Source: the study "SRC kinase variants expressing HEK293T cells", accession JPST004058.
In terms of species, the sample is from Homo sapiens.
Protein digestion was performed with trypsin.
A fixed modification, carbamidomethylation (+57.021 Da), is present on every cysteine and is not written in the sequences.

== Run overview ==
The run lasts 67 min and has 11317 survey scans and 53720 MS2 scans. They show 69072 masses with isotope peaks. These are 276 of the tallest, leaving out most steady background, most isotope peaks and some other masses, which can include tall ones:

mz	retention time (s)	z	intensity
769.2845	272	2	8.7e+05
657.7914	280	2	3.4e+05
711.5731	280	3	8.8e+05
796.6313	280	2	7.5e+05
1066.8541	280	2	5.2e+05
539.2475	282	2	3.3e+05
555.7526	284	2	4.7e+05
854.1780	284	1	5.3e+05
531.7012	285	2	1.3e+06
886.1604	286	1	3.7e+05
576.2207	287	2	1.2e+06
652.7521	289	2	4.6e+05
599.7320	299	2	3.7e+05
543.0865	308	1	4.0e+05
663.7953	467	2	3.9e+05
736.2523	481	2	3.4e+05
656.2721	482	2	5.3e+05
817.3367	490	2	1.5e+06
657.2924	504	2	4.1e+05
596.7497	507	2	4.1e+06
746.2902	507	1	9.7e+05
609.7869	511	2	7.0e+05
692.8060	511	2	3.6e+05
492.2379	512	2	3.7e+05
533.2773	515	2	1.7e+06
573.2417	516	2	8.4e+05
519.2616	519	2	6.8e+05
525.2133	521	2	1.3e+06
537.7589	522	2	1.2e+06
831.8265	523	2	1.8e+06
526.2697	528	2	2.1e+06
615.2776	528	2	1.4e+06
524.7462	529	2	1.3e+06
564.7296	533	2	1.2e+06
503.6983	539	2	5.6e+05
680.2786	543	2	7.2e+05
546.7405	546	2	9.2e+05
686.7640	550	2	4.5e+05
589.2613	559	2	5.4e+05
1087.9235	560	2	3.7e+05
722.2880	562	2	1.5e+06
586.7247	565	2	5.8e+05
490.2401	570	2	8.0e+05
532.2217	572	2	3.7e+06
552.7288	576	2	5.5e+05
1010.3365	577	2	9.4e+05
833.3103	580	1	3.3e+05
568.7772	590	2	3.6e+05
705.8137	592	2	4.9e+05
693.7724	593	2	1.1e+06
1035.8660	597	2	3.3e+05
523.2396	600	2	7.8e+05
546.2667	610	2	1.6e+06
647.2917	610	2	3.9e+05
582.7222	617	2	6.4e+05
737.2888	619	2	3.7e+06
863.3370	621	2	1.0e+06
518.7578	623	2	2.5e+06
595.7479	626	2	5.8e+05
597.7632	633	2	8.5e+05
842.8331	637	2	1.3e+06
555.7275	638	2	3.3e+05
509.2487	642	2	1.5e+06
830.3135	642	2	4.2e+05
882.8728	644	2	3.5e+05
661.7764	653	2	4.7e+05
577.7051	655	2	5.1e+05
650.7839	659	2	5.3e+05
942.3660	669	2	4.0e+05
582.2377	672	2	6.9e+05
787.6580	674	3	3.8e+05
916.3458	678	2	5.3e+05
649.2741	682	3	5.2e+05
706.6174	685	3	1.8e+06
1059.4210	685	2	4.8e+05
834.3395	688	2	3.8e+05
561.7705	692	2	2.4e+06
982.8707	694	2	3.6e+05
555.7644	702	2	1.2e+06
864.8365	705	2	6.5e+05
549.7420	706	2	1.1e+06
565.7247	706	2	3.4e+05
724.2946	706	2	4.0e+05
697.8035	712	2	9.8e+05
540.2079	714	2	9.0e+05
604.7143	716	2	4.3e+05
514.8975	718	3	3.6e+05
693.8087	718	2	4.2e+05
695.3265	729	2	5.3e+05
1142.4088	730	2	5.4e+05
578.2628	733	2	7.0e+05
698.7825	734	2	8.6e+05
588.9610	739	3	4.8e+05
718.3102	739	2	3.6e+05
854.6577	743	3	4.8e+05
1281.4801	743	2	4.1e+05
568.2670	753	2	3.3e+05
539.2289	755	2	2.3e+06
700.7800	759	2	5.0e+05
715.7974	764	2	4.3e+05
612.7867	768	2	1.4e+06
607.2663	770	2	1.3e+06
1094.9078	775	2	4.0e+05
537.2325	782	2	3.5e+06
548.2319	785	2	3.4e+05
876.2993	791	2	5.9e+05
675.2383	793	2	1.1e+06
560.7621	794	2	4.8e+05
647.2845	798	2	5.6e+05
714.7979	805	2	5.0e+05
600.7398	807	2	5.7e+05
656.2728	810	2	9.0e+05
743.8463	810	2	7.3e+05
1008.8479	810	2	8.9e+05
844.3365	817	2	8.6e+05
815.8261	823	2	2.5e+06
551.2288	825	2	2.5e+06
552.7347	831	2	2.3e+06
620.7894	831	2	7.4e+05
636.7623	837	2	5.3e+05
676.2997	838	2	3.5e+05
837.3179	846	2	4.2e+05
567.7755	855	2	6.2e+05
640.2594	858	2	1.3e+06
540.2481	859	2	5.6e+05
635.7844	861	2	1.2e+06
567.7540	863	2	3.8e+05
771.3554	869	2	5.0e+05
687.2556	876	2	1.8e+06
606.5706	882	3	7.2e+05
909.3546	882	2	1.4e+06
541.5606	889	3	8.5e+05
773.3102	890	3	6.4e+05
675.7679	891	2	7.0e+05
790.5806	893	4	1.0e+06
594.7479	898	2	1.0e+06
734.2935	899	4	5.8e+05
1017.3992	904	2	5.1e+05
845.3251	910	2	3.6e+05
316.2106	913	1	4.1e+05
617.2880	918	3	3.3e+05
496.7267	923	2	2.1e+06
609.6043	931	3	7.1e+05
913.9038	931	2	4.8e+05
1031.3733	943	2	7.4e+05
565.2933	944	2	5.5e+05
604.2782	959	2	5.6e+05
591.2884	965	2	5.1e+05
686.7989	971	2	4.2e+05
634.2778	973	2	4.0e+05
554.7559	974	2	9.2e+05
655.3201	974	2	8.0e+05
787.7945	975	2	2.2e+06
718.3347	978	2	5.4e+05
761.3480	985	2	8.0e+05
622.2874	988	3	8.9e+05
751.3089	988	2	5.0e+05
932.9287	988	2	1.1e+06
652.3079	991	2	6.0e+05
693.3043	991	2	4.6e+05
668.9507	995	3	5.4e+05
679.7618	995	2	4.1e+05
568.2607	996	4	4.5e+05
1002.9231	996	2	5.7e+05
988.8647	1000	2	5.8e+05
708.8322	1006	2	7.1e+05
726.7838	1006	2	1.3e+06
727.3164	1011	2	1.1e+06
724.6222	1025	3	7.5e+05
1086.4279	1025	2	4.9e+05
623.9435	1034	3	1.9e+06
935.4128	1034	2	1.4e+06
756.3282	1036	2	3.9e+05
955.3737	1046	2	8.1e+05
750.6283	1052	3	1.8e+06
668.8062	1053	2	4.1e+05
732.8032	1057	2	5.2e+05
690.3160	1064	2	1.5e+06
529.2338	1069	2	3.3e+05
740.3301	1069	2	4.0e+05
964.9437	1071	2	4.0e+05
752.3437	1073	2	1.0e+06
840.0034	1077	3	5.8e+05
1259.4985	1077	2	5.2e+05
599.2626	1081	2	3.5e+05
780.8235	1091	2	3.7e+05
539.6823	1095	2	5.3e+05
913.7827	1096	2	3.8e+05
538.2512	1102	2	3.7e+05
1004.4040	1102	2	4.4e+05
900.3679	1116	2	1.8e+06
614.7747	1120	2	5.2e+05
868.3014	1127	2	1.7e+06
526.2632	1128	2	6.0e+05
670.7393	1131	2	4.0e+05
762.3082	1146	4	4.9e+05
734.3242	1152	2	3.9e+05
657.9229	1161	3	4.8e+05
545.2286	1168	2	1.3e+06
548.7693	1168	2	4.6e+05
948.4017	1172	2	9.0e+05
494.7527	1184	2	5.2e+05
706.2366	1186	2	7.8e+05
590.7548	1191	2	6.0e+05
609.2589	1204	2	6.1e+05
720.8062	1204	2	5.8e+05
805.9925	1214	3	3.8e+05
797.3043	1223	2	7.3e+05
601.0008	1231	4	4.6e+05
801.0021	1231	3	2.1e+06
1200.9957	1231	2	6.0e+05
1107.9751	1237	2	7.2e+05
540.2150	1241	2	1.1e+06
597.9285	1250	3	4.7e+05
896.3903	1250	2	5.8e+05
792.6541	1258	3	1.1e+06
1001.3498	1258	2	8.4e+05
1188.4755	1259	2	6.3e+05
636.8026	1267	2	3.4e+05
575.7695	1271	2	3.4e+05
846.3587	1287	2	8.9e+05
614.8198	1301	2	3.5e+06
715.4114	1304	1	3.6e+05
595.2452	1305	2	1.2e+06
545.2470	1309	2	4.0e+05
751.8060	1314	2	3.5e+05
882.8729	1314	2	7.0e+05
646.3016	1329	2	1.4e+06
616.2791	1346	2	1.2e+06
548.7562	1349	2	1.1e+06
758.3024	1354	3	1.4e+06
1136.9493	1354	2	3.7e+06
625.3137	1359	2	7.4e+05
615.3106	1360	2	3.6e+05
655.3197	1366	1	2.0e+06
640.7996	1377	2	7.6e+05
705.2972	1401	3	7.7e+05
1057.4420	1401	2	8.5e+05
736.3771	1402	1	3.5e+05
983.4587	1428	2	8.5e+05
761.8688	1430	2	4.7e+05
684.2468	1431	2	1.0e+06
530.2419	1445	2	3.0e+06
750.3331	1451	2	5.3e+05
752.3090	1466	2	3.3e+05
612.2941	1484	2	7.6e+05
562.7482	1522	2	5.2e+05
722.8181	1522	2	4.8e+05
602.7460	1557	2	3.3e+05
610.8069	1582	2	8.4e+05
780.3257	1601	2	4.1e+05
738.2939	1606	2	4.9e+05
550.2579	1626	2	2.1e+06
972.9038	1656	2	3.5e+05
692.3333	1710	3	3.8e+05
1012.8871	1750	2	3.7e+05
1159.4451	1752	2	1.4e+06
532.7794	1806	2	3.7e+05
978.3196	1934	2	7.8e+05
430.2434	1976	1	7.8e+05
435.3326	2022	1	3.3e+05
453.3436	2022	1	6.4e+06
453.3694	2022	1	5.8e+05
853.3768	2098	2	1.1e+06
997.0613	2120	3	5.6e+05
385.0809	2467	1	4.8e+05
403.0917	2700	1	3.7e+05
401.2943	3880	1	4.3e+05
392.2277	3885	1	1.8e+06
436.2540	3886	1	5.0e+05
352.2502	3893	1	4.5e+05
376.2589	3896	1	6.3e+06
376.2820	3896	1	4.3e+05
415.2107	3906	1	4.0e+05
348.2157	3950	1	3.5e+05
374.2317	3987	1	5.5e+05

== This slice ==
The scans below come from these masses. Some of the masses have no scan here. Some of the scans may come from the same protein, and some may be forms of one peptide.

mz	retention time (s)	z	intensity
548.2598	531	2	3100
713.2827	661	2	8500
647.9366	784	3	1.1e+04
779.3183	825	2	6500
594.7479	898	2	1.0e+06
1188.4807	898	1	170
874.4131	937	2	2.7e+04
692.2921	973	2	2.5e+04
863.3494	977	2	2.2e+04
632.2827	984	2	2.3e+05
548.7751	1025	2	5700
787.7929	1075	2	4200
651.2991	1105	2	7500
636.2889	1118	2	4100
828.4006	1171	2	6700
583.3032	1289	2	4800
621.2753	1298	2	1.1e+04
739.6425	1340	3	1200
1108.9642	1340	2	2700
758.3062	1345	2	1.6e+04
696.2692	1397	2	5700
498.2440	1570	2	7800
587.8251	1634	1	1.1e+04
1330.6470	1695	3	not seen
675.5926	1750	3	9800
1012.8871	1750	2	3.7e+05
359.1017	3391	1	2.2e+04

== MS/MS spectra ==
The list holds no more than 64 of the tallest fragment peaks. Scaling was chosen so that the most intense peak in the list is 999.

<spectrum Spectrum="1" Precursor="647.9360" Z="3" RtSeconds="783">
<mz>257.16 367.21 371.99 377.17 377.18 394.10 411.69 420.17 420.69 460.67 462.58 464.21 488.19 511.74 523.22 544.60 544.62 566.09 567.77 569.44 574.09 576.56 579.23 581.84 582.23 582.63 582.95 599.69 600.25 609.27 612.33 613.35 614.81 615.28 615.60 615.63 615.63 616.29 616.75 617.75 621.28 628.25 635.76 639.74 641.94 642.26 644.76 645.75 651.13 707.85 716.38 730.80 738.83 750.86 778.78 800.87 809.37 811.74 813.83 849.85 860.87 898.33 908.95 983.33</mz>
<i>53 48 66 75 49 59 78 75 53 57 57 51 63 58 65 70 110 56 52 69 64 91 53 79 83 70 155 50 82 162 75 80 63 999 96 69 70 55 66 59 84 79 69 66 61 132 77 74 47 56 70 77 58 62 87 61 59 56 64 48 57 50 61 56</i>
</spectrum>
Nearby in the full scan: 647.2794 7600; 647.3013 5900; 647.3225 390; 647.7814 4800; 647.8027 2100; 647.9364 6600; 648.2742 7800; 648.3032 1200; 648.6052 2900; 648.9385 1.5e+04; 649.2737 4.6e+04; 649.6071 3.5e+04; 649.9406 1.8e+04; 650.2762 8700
Marked peaks: 377.17 -> b6^2+ | 394.10 -> int. S(+79.97)PE | 411.69 -> b7-H3PO4^2+ | 460.67 -> b7^2+ | 511.74 -> y10^2+ | 579.23 -> b5-H2O | 582.23 -> b10^2+ | 612.33 -> y6 | 615.28 -> precursor-H3PO4^3+ | 616.75 -> b11-H3PO4^2+ | 641.94 -> precursor-H2O^3+ | 642.26 -> precursor-NH3^3+ | 778.78 -> b13^2+ | 813.83 -> b15-H3PO4^2+ | 898.33 -> b16^2+
Peptide: RVS(+79.97)SSRS(+79.97)VSGS(+79.97)PEPAAK 0.10; or RVSS(+79.97)SRS(+79.97)VSGS(+79.97)PEPAAK 0.10; or RVSSS(+79.97)RS(+79.97)VSGS(+79.97)PEPAAK 0.10; or something else 0.70
Source protein: Serine/arginine repetitive matrix protein 1 (SRRM1, Q8IYB3), if the peptide is right

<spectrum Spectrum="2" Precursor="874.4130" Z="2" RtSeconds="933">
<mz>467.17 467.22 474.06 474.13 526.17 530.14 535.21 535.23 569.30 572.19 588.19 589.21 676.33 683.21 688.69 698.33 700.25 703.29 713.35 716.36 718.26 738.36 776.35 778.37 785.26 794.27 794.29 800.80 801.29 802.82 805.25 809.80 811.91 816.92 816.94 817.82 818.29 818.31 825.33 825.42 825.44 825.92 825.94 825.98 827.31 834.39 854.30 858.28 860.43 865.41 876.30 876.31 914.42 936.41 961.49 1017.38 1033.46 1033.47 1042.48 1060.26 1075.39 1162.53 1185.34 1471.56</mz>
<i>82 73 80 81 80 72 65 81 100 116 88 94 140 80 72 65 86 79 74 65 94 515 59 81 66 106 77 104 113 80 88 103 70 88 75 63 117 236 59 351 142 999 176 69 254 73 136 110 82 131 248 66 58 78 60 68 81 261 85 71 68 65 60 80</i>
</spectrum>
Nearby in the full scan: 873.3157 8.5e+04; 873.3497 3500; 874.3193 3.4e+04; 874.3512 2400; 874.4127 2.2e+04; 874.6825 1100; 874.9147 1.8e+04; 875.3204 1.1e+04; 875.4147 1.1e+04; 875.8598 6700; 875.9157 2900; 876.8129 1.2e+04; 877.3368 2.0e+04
Marked peaks: 467.22 -> b5 | 698.33 -> y5 | 738.36 -> y13^2+ | 825.42 -> precursor-H3PO4^2+ | 865.41 -> precursor-H2O^2+ | 1033.46 -> b11-NH3 | 1042.48 -> y8
Peptide: GSQPPPAAESQSS(+79.97)LRR 0.45; or GSQPPPAAESQS(+79.97)SLRR 0.40; or GSQPPPAAES(+79.97)QSSLRR 0.05
Source protein: Band 4.1-like protein 2 (EPB41L2, O43491)

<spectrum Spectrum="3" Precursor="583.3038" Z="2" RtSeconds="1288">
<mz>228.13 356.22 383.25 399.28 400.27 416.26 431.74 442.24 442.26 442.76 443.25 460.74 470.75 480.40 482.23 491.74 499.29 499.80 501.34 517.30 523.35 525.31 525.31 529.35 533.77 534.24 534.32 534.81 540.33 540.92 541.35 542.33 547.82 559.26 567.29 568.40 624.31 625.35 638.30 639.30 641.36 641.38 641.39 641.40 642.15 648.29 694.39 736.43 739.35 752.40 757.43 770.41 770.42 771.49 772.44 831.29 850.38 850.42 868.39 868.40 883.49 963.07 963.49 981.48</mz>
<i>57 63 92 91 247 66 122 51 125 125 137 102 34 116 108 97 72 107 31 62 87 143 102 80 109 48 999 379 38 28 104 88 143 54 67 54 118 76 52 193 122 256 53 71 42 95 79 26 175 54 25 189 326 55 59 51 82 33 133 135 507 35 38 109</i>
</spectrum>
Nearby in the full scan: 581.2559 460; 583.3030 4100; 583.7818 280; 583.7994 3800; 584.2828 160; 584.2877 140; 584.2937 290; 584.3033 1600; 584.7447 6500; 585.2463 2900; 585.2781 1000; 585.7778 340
Marked peaks: 356.22 -> int. LLE | 400.27 -> y3 | 482.23 -> y8-H2O^2+ | 534.32 -> precursor-H3PO4^2+ | 540.33 -> y5-H3PO4 | 638.30 -> y5 | 641.38 -> y6-H3PO4 | 739.35 -> y6 | 770.42 -> y7-H3PO4 | 850.38 -> y7-H2O | 868.39 -> y7 | 883.49 -> y8-H3PO4 | 981.48 -> y8
Peptide: ALLETAS(+79.97)PRK 0.99
Source protein: Centromere protein T (CENPT, Q96BT3)

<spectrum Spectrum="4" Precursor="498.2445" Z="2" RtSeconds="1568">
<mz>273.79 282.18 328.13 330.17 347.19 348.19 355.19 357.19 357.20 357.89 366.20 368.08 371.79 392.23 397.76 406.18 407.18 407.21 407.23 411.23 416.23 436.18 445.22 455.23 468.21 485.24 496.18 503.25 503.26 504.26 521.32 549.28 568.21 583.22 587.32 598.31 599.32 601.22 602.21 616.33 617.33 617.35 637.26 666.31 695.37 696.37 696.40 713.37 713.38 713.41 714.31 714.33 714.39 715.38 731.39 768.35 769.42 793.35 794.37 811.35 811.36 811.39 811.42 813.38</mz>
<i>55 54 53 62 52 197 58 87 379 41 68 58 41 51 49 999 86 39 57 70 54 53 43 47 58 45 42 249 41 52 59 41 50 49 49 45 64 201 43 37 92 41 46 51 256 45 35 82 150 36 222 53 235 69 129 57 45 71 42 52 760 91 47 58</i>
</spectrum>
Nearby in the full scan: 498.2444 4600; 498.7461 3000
Marked peaks: 282.18 -> b3 | 347.19 -> y3 | 357.20 -> y7-H3PO4^2+ | 406.18 -> y7^2+ | 496.18 -> y4-H2O | 503.25 -> y5-H3PO4 | 583.22 -> y5-H2O | 601.22 -> y5 | 616.33 -> y6-H3PO4 | 713.38 -> y7-H3PO4 | 714.31 -> y6 | 793.35 -> y7-H2O | 811.36 -> y7
Peptide: ALPLSS(+79.97)AEK 0.55; or ALPLS(+79.97)SAEK 0.40
Source protein: Endoribonuclease Dicer (DICER1, Q9UPY3)

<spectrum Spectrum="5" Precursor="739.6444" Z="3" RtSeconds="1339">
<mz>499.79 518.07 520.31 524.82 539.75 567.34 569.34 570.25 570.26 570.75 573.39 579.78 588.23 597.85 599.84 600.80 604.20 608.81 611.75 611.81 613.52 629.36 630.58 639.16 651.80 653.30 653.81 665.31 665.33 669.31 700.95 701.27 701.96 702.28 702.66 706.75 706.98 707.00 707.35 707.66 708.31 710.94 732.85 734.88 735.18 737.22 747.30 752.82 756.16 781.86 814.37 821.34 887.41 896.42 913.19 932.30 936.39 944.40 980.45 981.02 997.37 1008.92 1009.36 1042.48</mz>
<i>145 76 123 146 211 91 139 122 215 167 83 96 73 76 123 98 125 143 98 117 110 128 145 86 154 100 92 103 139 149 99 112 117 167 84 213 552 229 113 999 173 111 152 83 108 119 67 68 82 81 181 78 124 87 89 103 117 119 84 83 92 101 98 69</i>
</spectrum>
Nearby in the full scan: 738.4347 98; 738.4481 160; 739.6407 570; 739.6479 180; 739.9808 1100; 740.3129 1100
Marked peaks: 570.25 -> y13^2+ | 570.75 -> y13^2+ iso1 | 588.23 -> b10^2+ | 653.30 -> y15-H3PO4^2+ | 701.96 -> y21^3+ | 702.28 -> y15^2+ | 706.98 -> precursor-H3PO4^3+ | 747.30 -> y9 | 814.37 -> b7 | 936.39 -> b18^2+ | 944.40 -> y19^2+ | 980.45 -> b9-H3PO4 | 1008.92 -> y20^2+
Peptide: (+42.01)-ASEDNRVPS(+79.97)PPPTGDDGGGGGR 0.85; or (+42.01)-ASEDNRVPSPPPT(+79.97)GDDGGGGGR 0.05
Source protein: Lipopolysaccharide-responsive and beige-like anchor protein (LRBA, P50851)

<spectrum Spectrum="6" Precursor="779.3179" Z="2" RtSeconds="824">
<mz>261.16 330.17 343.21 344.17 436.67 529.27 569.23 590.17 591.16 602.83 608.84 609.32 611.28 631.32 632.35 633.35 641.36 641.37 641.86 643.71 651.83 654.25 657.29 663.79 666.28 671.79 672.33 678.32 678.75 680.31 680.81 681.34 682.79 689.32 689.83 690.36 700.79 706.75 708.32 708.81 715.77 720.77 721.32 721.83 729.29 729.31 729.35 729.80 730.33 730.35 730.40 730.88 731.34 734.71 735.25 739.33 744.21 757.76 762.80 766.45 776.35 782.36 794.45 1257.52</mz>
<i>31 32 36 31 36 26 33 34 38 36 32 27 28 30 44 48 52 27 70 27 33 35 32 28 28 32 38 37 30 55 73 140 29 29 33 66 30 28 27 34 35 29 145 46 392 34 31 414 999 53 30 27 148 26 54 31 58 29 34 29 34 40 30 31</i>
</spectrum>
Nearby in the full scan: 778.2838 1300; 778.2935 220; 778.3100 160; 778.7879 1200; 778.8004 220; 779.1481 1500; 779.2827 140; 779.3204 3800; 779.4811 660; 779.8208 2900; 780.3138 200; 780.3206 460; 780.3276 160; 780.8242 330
Marked peaks: none
Peptide: none found

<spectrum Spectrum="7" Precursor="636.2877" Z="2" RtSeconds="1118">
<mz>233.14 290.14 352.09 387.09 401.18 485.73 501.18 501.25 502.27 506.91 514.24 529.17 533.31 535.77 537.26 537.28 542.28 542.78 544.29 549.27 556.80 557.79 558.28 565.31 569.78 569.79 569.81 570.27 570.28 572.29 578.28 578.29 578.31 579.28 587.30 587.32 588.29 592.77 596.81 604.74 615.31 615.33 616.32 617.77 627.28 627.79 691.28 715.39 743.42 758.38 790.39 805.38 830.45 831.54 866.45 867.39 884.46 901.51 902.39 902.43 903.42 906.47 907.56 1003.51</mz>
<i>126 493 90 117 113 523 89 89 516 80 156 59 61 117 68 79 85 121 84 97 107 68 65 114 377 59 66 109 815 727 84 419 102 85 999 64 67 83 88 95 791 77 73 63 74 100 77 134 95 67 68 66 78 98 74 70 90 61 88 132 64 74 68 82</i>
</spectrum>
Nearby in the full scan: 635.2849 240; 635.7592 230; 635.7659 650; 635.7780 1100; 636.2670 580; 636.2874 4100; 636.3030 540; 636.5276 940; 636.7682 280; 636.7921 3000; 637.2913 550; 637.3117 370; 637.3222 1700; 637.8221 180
Marked peaks: 290.14 -> y2 | 501.18 -> a4 | 502.27 -> y8^2+ | 529.17 -> b4 | 587.30 -> precursor-H3PO4^2+ | 592.77 -> y9^2+ | 615.31 -> y5 | 627.28 -> precursor-H2O^2+ | 627.79 -> precursor-NH3^2+ | 743.42 -> y6 | 867.39 -> b7 | 884.46 -> b8-H3PO4 | 906.47 -> y7 | 1003.51 -> y8
Peptide: ST(+79.97)PYKPIDDR 0.85; or S(+79.97)TPYKPIDDR 0.15
Source protein: ATPase family gene 2 protein homolog A (AFG2A, Q8NB90)

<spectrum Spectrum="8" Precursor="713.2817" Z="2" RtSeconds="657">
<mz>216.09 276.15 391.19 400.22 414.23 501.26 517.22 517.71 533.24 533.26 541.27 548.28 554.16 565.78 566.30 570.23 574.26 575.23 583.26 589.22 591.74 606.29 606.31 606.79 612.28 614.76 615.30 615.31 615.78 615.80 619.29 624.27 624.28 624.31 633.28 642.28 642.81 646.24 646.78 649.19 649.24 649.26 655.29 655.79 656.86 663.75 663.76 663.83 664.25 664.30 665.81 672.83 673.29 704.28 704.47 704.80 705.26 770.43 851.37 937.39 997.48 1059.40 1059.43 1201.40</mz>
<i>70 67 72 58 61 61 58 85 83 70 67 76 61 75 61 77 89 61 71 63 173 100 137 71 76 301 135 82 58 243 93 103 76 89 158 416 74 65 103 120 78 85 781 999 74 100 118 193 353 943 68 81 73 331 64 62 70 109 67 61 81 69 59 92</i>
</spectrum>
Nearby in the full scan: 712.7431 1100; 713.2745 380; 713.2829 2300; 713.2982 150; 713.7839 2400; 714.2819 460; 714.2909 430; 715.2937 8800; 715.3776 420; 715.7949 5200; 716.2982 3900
Marked peaks: 276.15 -> y2 | 391.19 -> y3 | 414.23 -> b4 | 501.26 -> b5 | 649.24 -> y11^2+ | 664.30 -> precursor-H3PO4^2+ | 704.28 -> precursor-H2O^2+ | 851.37 -> b8-NH3 | 937.39 -> b9-H3PO4
Peptide: KPSTSS(+79.97)VTS(+79.97)DEK 0.50; or KPSTSSVT(+79.97)S(+79.97)DEK 0.10; or KPSTSS(+79.97)VT(+79.97)SDEK 0.05; or KPSTS(+79.97)SVTS(+79.97)DEK 0.05; or something else 0.30
Source protein: GRB2-associated-binding protein 2 (GAB2, Q9UQC2), if the peptide is right

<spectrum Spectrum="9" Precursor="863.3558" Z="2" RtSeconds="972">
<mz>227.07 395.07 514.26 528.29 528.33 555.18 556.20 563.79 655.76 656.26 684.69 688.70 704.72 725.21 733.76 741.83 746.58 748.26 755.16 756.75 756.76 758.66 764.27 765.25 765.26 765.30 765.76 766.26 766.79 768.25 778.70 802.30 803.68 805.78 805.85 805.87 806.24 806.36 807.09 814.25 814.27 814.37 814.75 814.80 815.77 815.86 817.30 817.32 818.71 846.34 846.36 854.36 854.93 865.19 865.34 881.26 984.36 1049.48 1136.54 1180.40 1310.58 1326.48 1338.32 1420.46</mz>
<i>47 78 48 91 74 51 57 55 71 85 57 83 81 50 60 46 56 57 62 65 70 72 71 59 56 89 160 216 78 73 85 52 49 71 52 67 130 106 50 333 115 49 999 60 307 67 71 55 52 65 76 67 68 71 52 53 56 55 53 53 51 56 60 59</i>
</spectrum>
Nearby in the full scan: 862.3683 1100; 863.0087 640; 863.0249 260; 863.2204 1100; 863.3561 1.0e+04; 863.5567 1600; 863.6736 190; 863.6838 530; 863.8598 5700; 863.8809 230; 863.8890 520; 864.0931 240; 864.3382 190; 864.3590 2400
Marked peaks: 227.07 -> b2-NH3 | 528.29 -> y5 | 748.26 -> b8 | 814.37 -> precursor-H3PO4^2+ | 817.30 -> b9-H3PO4 | 854.36 -> precursor-H2O^2+ | 1049.48 -> y10 | 1180.40 -> b12-H2O | 1310.58 -> y13 | 1326.48 -> b13
Peptide: QDDGSSSAS(+79.97)PSVQGAPR 0.75; or QDDGSSSASPS(+79.97)VQGAPR 0.10; or something else 0.15
Source protein: WAS protein family homolog 6 (WASH6P, Q9NQA3)

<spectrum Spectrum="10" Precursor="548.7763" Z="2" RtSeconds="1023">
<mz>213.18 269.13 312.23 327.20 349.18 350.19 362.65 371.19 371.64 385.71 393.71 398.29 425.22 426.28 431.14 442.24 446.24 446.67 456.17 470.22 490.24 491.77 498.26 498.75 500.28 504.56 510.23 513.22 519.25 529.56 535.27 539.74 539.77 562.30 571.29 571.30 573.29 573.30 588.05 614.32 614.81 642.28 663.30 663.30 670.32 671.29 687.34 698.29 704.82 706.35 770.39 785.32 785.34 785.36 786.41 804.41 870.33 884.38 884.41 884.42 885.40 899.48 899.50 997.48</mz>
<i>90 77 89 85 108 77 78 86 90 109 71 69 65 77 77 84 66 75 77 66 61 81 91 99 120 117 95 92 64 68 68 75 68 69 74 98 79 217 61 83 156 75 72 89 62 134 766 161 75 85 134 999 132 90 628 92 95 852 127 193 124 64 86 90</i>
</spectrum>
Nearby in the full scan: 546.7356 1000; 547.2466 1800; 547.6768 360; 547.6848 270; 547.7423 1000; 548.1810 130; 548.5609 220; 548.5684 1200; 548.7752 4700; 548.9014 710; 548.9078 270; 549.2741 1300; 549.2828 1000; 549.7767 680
Marked peaks: 312.23 -> b3 | 327.20 -> int. LVN | 393.71 -> y8-H3PO4^2+ | 426.28 -> b4 | 490.24 -> y9-H2O^2+ | 539.77 -> precursor-H2O^2+ | 573.30 -> y6-H3PO4 | 671.29 -> y6 | 687.34 -> y7-H3PO4 | 785.32 -> y7 | 786.41 -> y8-H3PO4 | 884.38 -> y8 | 899.50 -> y9-H3PO4 | 997.48 -> y9
Peptide: VLVNSAS(+79.97)AQK 0.70; or VLVNS(+79.97)ASAQK 0.20
Source protein: CLIP-associating protein 2 (CLASP2, O75122)

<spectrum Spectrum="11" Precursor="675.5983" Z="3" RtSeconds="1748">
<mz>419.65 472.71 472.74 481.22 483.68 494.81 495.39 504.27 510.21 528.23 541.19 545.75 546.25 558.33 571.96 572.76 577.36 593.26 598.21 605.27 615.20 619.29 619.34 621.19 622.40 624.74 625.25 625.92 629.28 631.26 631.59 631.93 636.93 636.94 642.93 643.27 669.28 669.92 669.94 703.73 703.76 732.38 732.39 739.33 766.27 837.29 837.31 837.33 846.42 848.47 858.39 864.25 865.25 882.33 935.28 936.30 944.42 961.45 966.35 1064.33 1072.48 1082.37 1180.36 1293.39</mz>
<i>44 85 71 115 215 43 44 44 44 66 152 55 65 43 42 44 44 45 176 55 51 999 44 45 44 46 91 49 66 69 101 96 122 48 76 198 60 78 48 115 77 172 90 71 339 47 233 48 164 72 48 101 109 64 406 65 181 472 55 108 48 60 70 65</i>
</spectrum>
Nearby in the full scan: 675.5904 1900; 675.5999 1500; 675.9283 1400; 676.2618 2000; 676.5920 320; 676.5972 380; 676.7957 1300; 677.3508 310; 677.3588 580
Marked peaks: 472.71 -> y8-NH3^2+ | 481.22 -> y8^2+ | 483.68 -> b8-H3PO4^2+ | 504.27 -> y4 | 541.19 -> b9-H3PO4^2+ | 545.75 -> y9^2+ | 546.25 -> y9^2+ iso1 | 572.76 -> y10-NH3^2+ | 598.21 -> b10-H3PO4^2+ | 619.29 -> y5 | 642.93 -> precursor-H3PO4^3+ | 669.92 -> precursor-NH3^3+ | 703.73 -> b11^2+ | 732.38 -> y6 | 766.27 -> b6-H3PO4 | 837.31 -> b7-H3PO4 | 846.42 -> y7 | 864.25 -> b6 | 865.25 -> b6 iso1 | 935.28 -> b7 | 944.42 -> y8-NH3 | 961.45 -> y8 | 966.35 -> b8-H3PO4 | 1064.33 -> b8 | 1072.48 -> y9-H2O | 1293.39 -> b10
Peptide: KET(+79.97)ES(+79.97)EAEDNLDDLEK 0.90
Source protein: Serine/arginine repetitive matrix protein 1 (SRRM1, Q8IYB3)

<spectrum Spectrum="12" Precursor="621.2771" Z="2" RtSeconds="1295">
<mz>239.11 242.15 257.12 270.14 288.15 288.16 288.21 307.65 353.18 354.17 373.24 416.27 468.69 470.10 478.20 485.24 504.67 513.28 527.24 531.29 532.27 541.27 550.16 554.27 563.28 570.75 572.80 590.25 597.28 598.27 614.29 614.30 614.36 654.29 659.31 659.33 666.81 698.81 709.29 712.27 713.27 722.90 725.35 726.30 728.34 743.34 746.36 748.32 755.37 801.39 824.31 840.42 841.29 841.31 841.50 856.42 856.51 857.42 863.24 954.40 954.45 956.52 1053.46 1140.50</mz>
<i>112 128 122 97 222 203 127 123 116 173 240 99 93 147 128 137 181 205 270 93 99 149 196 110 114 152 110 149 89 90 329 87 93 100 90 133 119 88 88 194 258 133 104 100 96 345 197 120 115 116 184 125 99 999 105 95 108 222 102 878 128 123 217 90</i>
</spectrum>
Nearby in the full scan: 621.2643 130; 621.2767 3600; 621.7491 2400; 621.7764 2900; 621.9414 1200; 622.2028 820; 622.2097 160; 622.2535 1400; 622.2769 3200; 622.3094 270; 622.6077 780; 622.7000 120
Marked peaks: 288.16 -> b3 | 307.65 -> y6-H3PO4^2+ | 468.69 -> y8-H2O^2+ | 485.24 -> y5-H3PO4 | 527.24 -> y9^2+ | 570.75 -> y10^2+ | 614.29 -> y6-H3PO4 | 659.33 -> b6 | 712.27 -> y6 | 728.34 -> b7-H2O | 743.34 -> y7-H3PO4 | 746.36 -> b7 | 841.31 -> y7 | 856.42 -> y8-H3PO4 | 954.40 -> y8 | 1053.46 -> y9 | 1140.50 -> y10
Peptide: TSVLEESGPS(+79.97)R 0.60; or TSVLEES(+79.97)GPSR 0.40
Source protein: Centromere protein C (CENPC, Q03188)

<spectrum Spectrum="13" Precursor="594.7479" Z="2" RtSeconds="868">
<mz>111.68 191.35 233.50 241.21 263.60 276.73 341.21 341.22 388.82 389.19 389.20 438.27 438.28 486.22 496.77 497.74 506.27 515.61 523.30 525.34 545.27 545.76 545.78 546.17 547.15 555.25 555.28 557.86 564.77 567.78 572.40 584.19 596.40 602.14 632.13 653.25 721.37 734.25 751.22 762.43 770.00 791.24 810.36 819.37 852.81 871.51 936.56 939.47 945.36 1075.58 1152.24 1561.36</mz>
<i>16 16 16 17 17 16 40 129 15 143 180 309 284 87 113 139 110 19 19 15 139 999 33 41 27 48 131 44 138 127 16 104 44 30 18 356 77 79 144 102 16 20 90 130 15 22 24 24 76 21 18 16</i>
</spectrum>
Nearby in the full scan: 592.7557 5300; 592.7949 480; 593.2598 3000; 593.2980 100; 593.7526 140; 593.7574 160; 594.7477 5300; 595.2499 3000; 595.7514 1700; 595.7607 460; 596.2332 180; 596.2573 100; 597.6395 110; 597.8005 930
Marked peaks: 341.22 -> y3 | 389.19 -> b3-H3PO4 | 438.27 -> y4 | 545.76 -> precursor-H3PO4^2+ | 653.25 -> b5-H3PO4 | 751.22 -> b5
Peptide: RYS(+79.97)PS(+79.97)PPPK 0.85; or something else 0.15
Source protein: Serine/arginine repetitive matrix protein 1 (SRRM1, Q8IYB3)

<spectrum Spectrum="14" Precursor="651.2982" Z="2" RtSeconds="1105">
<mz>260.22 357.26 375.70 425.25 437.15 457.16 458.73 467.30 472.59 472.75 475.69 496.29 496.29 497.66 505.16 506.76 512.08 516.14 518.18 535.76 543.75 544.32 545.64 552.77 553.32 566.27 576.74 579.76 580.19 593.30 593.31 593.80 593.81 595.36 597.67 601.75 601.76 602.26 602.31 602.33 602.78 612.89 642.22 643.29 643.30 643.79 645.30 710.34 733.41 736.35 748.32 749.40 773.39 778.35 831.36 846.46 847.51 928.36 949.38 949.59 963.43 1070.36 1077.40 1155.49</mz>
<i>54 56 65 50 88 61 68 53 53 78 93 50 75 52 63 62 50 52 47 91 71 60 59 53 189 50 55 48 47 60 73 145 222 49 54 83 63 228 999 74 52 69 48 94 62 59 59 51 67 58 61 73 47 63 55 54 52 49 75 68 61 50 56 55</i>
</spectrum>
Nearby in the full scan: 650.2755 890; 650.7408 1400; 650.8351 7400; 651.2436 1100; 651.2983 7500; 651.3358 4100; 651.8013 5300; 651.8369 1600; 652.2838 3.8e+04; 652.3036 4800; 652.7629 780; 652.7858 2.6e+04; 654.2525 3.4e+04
Marked peaks: 357.26 -> y3 | 425.25 -> b4-H3PO4 | 496.29 -> b5-H3PO4 | 602.31 -> precursor-H3PO4^2+ | 778.35 -> b7 | 928.36 -> y8-H2O | 1155.49 -> b10
Peptide: KINS(+79.97)APSS(+79.97)PIK 0.65; or KINSAPS(+79.97)S(+79.97)PIK 0.20; or KINS(+79.97)APS(+79.97)SPIK 0.15
Source protein: Transcription factor E2F8 (E2F8, A0AVK6)

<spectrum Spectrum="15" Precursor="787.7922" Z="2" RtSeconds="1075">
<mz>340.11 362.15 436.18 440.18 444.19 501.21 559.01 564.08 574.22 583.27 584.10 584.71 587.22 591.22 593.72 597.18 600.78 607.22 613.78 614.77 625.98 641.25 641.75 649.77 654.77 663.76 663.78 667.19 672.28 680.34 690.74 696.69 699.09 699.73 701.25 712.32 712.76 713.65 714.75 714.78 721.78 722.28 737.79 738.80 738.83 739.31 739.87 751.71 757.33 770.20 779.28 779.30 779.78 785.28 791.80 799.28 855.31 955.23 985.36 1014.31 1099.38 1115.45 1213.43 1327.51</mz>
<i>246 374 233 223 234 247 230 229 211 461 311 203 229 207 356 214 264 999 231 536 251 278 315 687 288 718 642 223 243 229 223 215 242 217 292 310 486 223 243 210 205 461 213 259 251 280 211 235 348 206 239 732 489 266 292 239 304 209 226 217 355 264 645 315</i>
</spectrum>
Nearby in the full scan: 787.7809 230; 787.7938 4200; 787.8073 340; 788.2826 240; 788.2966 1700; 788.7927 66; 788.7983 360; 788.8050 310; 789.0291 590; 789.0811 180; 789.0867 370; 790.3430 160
Marked peaks: 362.15 -> y3 | 501.21 -> b9-H3PO4^2+ | 591.22 -> y5 | 607.22 -> b10^2+ | 614.77 -> b11-H3PO4^2+ | 663.76 -> b11^2+ | 672.28 -> b12-H3PO4^2+ | 712.76 -> b12-NH3^2+ | 738.80 -> precursor-H3PO4^2+ | 739.31 -> precursor-H3PO4^2+ iso1 | 757.33 -> b7-H3PO4 | 779.28 -> precursor-NH3^2+ | 855.31 -> b7 | 1099.38 -> b9 | 1115.45 -> b10-H3PO4 | 1213.43 -> b10
Peptide: KETES(+79.97)EAEDNLDD 0.85; or KET(+79.97)ESEAEDNLDD 0.15
Source protein: Serine/arginine repetitive matrix protein 1 (SRRM1, Q8IYB3)

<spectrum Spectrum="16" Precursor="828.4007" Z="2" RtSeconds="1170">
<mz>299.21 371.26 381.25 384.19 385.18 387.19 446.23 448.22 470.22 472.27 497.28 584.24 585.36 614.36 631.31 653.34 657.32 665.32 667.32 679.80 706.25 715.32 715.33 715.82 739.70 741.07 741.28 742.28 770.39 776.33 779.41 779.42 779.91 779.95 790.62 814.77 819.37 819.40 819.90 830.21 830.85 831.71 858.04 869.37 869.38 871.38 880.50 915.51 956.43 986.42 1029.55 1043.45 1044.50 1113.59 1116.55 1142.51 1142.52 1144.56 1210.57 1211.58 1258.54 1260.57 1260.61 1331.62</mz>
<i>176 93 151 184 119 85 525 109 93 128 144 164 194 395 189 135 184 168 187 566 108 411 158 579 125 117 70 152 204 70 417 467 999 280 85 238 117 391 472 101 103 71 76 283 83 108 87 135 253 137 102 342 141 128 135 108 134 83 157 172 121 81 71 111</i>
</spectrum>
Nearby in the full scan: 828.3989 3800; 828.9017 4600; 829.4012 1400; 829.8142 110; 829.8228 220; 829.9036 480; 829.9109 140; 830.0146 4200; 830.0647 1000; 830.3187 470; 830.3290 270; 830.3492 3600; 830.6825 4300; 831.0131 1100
Marked peaks: 381.25 -> b4-H2O | 387.19 -> int. ATDV | 446.23 -> y4 | 679.80 -> y12^2+ | 715.32 -> y13^2+ | 715.82 -> y13^2+ iso1 | 741.28 -> y6 | 779.41 -> precursor-H3PO4^2+ | 819.40 -> precursor-H2O^2+ | 819.90 -> precursor-NH3^2+ | 869.37 -> y7 | 915.51 -> b9 | 956.43 -> y8 | 1029.55 -> b10 | 1043.45 -> y9 | 1142.51 -> y10 | 1210.57 -> b11 | 1211.58 -> b11 iso1 | 1260.61 -> y12-H3PO4 | 1331.62 -> y13-H3PO4
Peptide: ILATDVSSKNT(+79.97)PDSK 0.98
Source protein: Centromere protein C (CENPC, Q03188)

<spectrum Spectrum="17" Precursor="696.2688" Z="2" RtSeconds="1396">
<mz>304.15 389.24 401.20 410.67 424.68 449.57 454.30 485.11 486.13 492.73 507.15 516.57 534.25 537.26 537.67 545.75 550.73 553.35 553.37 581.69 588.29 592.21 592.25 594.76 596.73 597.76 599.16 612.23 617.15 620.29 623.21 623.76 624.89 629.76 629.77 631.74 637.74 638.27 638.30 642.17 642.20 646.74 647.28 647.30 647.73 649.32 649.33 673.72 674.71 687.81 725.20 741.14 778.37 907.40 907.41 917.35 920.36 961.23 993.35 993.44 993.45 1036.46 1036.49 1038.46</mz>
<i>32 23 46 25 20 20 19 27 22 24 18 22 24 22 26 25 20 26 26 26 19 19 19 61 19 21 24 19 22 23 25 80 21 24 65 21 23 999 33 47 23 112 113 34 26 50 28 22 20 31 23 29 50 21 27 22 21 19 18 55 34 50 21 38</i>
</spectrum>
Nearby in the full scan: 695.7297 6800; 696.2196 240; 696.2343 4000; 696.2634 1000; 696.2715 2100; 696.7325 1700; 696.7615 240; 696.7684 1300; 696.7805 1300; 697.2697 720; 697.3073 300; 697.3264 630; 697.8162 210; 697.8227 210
Marked peaks: 389.24 -> y3 | 647.28 -> precursor-H3PO4^2+ | 649.32 -> y5 | 725.20 -> b6-H2O | 778.37 -> y6 | 907.41 -> y7 | 1036.46 -> y8
Peptide: S(+79.97)STEEEMEIEK 0.55; or SS(+79.97)TEEEMEIEK 0.25; or SST(+79.97)EEEMEIEK 0.10
Source protein: Golgin subfamily B member 1 (GOLGB1, Q14789)

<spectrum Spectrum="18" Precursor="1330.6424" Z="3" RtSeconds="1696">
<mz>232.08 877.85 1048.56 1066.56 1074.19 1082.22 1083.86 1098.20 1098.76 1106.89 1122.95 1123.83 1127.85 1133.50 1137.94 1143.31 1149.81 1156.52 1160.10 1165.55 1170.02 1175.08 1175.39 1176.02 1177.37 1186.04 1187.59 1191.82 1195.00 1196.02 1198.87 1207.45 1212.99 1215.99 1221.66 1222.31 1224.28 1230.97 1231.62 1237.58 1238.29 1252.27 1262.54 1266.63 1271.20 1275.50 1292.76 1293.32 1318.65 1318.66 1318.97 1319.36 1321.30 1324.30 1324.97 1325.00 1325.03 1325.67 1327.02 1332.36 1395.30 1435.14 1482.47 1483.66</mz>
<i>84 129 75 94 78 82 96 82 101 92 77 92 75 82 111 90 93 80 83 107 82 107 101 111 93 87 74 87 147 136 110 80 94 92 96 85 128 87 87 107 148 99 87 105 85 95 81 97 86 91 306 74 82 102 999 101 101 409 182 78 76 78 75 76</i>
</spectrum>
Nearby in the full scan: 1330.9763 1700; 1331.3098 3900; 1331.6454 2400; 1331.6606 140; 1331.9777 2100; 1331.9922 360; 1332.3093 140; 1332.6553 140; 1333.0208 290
Marked peaks: none
Peptide: no peptide assigned

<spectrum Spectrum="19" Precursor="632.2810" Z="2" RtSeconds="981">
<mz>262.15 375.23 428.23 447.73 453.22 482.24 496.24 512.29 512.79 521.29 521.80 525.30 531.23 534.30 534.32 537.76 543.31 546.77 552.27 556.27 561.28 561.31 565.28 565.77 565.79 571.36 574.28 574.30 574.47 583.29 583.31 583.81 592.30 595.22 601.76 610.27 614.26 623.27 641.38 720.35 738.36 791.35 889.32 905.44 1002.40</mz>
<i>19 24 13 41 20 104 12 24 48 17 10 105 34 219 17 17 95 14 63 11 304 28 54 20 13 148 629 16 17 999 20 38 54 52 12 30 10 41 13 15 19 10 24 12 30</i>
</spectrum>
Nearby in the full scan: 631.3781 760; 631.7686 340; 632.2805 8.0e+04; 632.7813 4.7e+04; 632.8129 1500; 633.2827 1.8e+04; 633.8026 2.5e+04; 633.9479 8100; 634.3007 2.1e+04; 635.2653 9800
Marked peaks: 262.15 -> y2 | 375.23 -> y3 | 428.23 -> b4-H3PO4 | 447.73 -> y7^2+ | 482.24 -> y8-H3PO4^2+ | 496.24 -> b9-H3PO4^2+ | 531.23 -> y8^2+ | 571.36 -> y5 | 583.29 -> precursor-H3PO4^2+ | 595.22 -> b5-H3PO4 | 623.27 -> precursor-H2O^2+ | 720.35 -> y6-H2O | 738.36 -> y6 | 791.35 -> b7-H3PO4 | 889.32 -> b7 | 1002.40 -> b8
Peptide: TTS(+79.97)RS(+79.97)PVLSR 0.95
Source protein: Mitogen-activated protein kinase kinase kinase kinase 4 (MAP4K4, O95819)

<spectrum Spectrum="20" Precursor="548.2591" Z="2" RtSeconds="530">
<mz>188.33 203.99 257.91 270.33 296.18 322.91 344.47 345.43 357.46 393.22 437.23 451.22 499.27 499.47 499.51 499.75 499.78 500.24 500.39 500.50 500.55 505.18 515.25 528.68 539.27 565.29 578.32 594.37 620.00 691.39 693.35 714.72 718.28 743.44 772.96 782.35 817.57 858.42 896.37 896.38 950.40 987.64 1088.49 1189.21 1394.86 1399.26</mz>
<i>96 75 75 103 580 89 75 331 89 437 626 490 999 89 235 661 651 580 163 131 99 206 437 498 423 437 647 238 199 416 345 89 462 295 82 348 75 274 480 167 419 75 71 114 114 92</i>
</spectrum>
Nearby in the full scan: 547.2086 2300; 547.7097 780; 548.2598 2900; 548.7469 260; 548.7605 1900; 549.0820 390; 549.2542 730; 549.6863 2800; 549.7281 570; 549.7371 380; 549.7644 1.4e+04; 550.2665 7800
Marked peaks: 499.27 -> precursor-H3PO4^2+ | 515.25 -> b5 | 896.37 -> y8
Peptide: AKDEAAS(+79.97)PVK 0.60; or something else 0.40
Source protein: XK-related protein 8 (XKR8, Q9H6D3), if the peptide is right

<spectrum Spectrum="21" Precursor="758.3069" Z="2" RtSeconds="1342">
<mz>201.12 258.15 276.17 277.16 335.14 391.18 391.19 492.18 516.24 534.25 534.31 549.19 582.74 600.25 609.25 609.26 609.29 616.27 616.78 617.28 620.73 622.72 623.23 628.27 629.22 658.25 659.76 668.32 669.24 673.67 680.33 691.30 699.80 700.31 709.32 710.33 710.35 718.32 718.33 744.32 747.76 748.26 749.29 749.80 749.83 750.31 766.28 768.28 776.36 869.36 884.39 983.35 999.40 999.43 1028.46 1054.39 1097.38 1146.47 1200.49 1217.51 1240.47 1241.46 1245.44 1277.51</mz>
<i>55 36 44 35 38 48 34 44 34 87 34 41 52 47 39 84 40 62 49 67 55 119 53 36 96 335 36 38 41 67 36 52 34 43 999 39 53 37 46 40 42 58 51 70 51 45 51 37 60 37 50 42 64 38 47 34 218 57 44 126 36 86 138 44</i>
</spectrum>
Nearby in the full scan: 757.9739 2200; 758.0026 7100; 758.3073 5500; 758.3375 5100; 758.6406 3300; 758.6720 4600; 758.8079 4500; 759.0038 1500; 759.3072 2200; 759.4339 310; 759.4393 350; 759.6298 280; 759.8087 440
Marked peaks: 258.15 -> y2-H2O | 516.24 -> b5-H2O | 534.25 -> b5 | 549.19 -> y9^2+ | 609.26 -> y11-H3PO4^2+ | 620.73 -> b11^2+ | 622.72 -> y10^2+ | 629.22 -> y5 | 658.25 -> y11^2+ | 709.32 -> precursor-H3PO4^2+ | 748.26 -> y6-H2O | 749.29 -> precursor-H2O^2+ | 749.80 -> precursor-H2O^2+ iso1 | 766.28 -> y6 | 999.40 -> y9-H3PO4 | 1054.39 -> b9 | 1097.38 -> y9 | 1146.47 -> y10-H3PO4 | 1217.51 -> y11-H3PO4
Peptide: SLAFDSEHS(+79.97)ADEK 0.98
Source protein: Histone-lysine N-methyltransferase, H3 lysine-36 specific (NSD1, Q96L73)

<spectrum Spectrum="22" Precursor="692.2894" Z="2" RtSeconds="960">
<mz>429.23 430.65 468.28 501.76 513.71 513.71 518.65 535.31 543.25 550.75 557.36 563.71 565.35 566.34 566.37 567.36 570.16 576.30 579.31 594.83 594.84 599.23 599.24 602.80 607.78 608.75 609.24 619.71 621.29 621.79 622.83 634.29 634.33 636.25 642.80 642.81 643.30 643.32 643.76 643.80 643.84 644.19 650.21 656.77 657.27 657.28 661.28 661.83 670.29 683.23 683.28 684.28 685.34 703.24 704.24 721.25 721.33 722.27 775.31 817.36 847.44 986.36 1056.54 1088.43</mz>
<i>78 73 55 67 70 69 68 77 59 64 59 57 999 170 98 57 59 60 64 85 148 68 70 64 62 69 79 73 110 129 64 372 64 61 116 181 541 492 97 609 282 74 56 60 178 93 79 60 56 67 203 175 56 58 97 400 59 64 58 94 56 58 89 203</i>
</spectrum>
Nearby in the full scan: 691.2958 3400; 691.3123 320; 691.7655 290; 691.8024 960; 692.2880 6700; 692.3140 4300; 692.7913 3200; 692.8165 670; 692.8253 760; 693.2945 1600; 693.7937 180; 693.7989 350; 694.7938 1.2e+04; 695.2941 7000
Marked peaks: 468.28 -> y4 | 565.35 -> y5 | 599.24 -> y10-H2O^2+ | 607.78 -> y11-H3PO4^2+ | 643.30 -> precursor-H3PO4^2+ | 643.80 -> precursor-H3PO4^2+ iso1 | 656.77 -> y11^2+ | 683.28 -> precursor-H2O^2+ | 721.25 -> b7-H3PO4 | 986.36 -> y8
Peptide: APQTS(+79.97)SS(+79.97)PPPVR 0.35; or APQTS(+79.97)S(+79.97)SPPPVR 0.20; or APQT(+79.97)SSS(+79.97)PPPVR 0.10; or APQTSS(+79.97)S(+79.97)PPPVR 0.10; or something else 0.25
Source protein: Serine/arginine repetitive matrix protein 1 (SRRM1, Q8IYB3), if the peptide is right

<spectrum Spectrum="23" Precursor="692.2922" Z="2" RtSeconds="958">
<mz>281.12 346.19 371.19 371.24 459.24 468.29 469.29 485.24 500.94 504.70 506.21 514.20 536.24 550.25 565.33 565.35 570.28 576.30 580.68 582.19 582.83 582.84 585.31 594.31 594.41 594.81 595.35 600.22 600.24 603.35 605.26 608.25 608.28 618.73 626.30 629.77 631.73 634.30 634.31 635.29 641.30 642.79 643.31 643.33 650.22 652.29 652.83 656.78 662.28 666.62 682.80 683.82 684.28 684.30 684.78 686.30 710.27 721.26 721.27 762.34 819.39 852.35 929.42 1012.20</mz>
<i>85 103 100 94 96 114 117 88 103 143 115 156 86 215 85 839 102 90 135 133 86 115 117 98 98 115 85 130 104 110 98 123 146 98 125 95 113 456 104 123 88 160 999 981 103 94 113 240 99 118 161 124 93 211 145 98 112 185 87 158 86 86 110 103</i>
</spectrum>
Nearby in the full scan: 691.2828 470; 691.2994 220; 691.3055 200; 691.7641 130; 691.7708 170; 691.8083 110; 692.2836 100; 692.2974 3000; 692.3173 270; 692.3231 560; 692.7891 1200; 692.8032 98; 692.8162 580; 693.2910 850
Marked peaks: 371.24 -> y3 | 468.29 -> y4 | 565.35 -> y5 | 608.25 -> y10^2+ | 643.31 -> precursor-H3PO4^2+ | 656.78 -> y11^2+ | 721.26 -> b7-H3PO4
Peptide: APQTS(+79.97)SS(+79.97)PPPVR 0.20; or APQT(+79.97)SSS(+79.97)PPPVR 0.20; or APQTSS(+79.97)S(+79.97)PPPVR 0.15; or APQTS(+79.97)S(+79.97)SPPPVR 0.10; or something else 0.35
Source protein: Serine/arginine repetitive matrix protein 1 (SRRM1, Q8IYB3), if the peptide is right

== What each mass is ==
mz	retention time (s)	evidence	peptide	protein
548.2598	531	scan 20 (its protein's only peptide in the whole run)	AKDEAAS(+79.97)PVK (uncertain)	XKR8, if the peptide is right (rests on one peptide)
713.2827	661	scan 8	KPSTSS(+79.97)VTS(+79.97)DEK (only a guess)	GAB2, if the peptide is right
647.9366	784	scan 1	RVS(+79.97)SSRS(+79.97)VSGS(+79.97)PEPAAK (only a guess)	SRRM1, if the peptide is right
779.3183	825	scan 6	unknown	-
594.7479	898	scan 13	RYS(+79.97)PS(+79.97)PPPK	SRRM1
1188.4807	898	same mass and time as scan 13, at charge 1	RYS(+79.97)PS(+79.97)PPPK	SRRM1
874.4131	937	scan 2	GSQPPPAAESQSS(+79.97)LRR (site uncertain)	EPB41L2
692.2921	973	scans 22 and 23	APQTS(+79.97)SS(+79.97)PPPVR (only a guess)	SRRM1, if the peptide is right
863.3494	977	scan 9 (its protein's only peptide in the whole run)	QDDGSSSAS(+79.97)PSVQGAPR (site uncertain)	WASH6P (rests on one peptide)
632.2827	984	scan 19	TTS(+79.97)RS(+79.97)PVLSR	MAP4K4
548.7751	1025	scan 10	VLVNSAS(+79.97)AQK (site uncertain)	CLASP2
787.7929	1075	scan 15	KETES(+79.97)EAEDNLDD (site uncertain)	SRRM1
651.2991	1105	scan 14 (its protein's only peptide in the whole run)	KINS(+79.97)APSS(+79.97)PIK (site uncertain)	E2F8 (rests on one peptide)
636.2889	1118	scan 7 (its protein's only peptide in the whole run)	ST(+79.97)PYKPIDDR (site uncertain)	AFG2A (rests on one peptide)
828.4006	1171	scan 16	ILATDVSSKNT(+79.97)PDSK	CENPC
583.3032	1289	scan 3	ALLETAS(+79.97)PRK	CENPT
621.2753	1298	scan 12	TSVLEESGPS(+79.97)R (site uncertain)	CENPC
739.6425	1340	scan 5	(+42.01)-ASEDNRVPS(+79.97)PPPTGDDGGGGGR (site uncertain)	LRBA
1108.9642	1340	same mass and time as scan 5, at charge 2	(+42.01)-ASEDNRVPS(+79.97)PPPTGDDGGGGGR (site uncertain)	LRBA
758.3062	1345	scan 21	SLAFDSEHS(+79.97)ADEK	NSD1
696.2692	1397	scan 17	S(+79.97)STEEEMEIEK (site uncertain)	GOLGB1
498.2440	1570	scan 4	ALPLSS(+79.97)AEK (site uncertain)	DICER1
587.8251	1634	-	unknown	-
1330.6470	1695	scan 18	unknown	-
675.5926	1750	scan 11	KET(+79.97)ES(+79.97)EAEDNLDDLEK	SRRM1
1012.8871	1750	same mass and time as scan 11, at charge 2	KET(+79.97)ES(+79.97)EAEDNLDDLEK	SRRM1
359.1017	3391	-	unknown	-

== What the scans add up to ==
- Scans 11, 13 and 15: 3 peptides of Serine/arginine repetitive matrix protein 1 (SRRM1, Q8IYB3). These scans cover residues 603-611 and 870-885 of its 904 residues. Scans 1, 22 and 23 may belong here too.
- Scans 12 and 16: 2 peptides of Centromere protein C (CENPC, Q03188). These scans cover residues 120-134 and 678-688 of its 943 residues.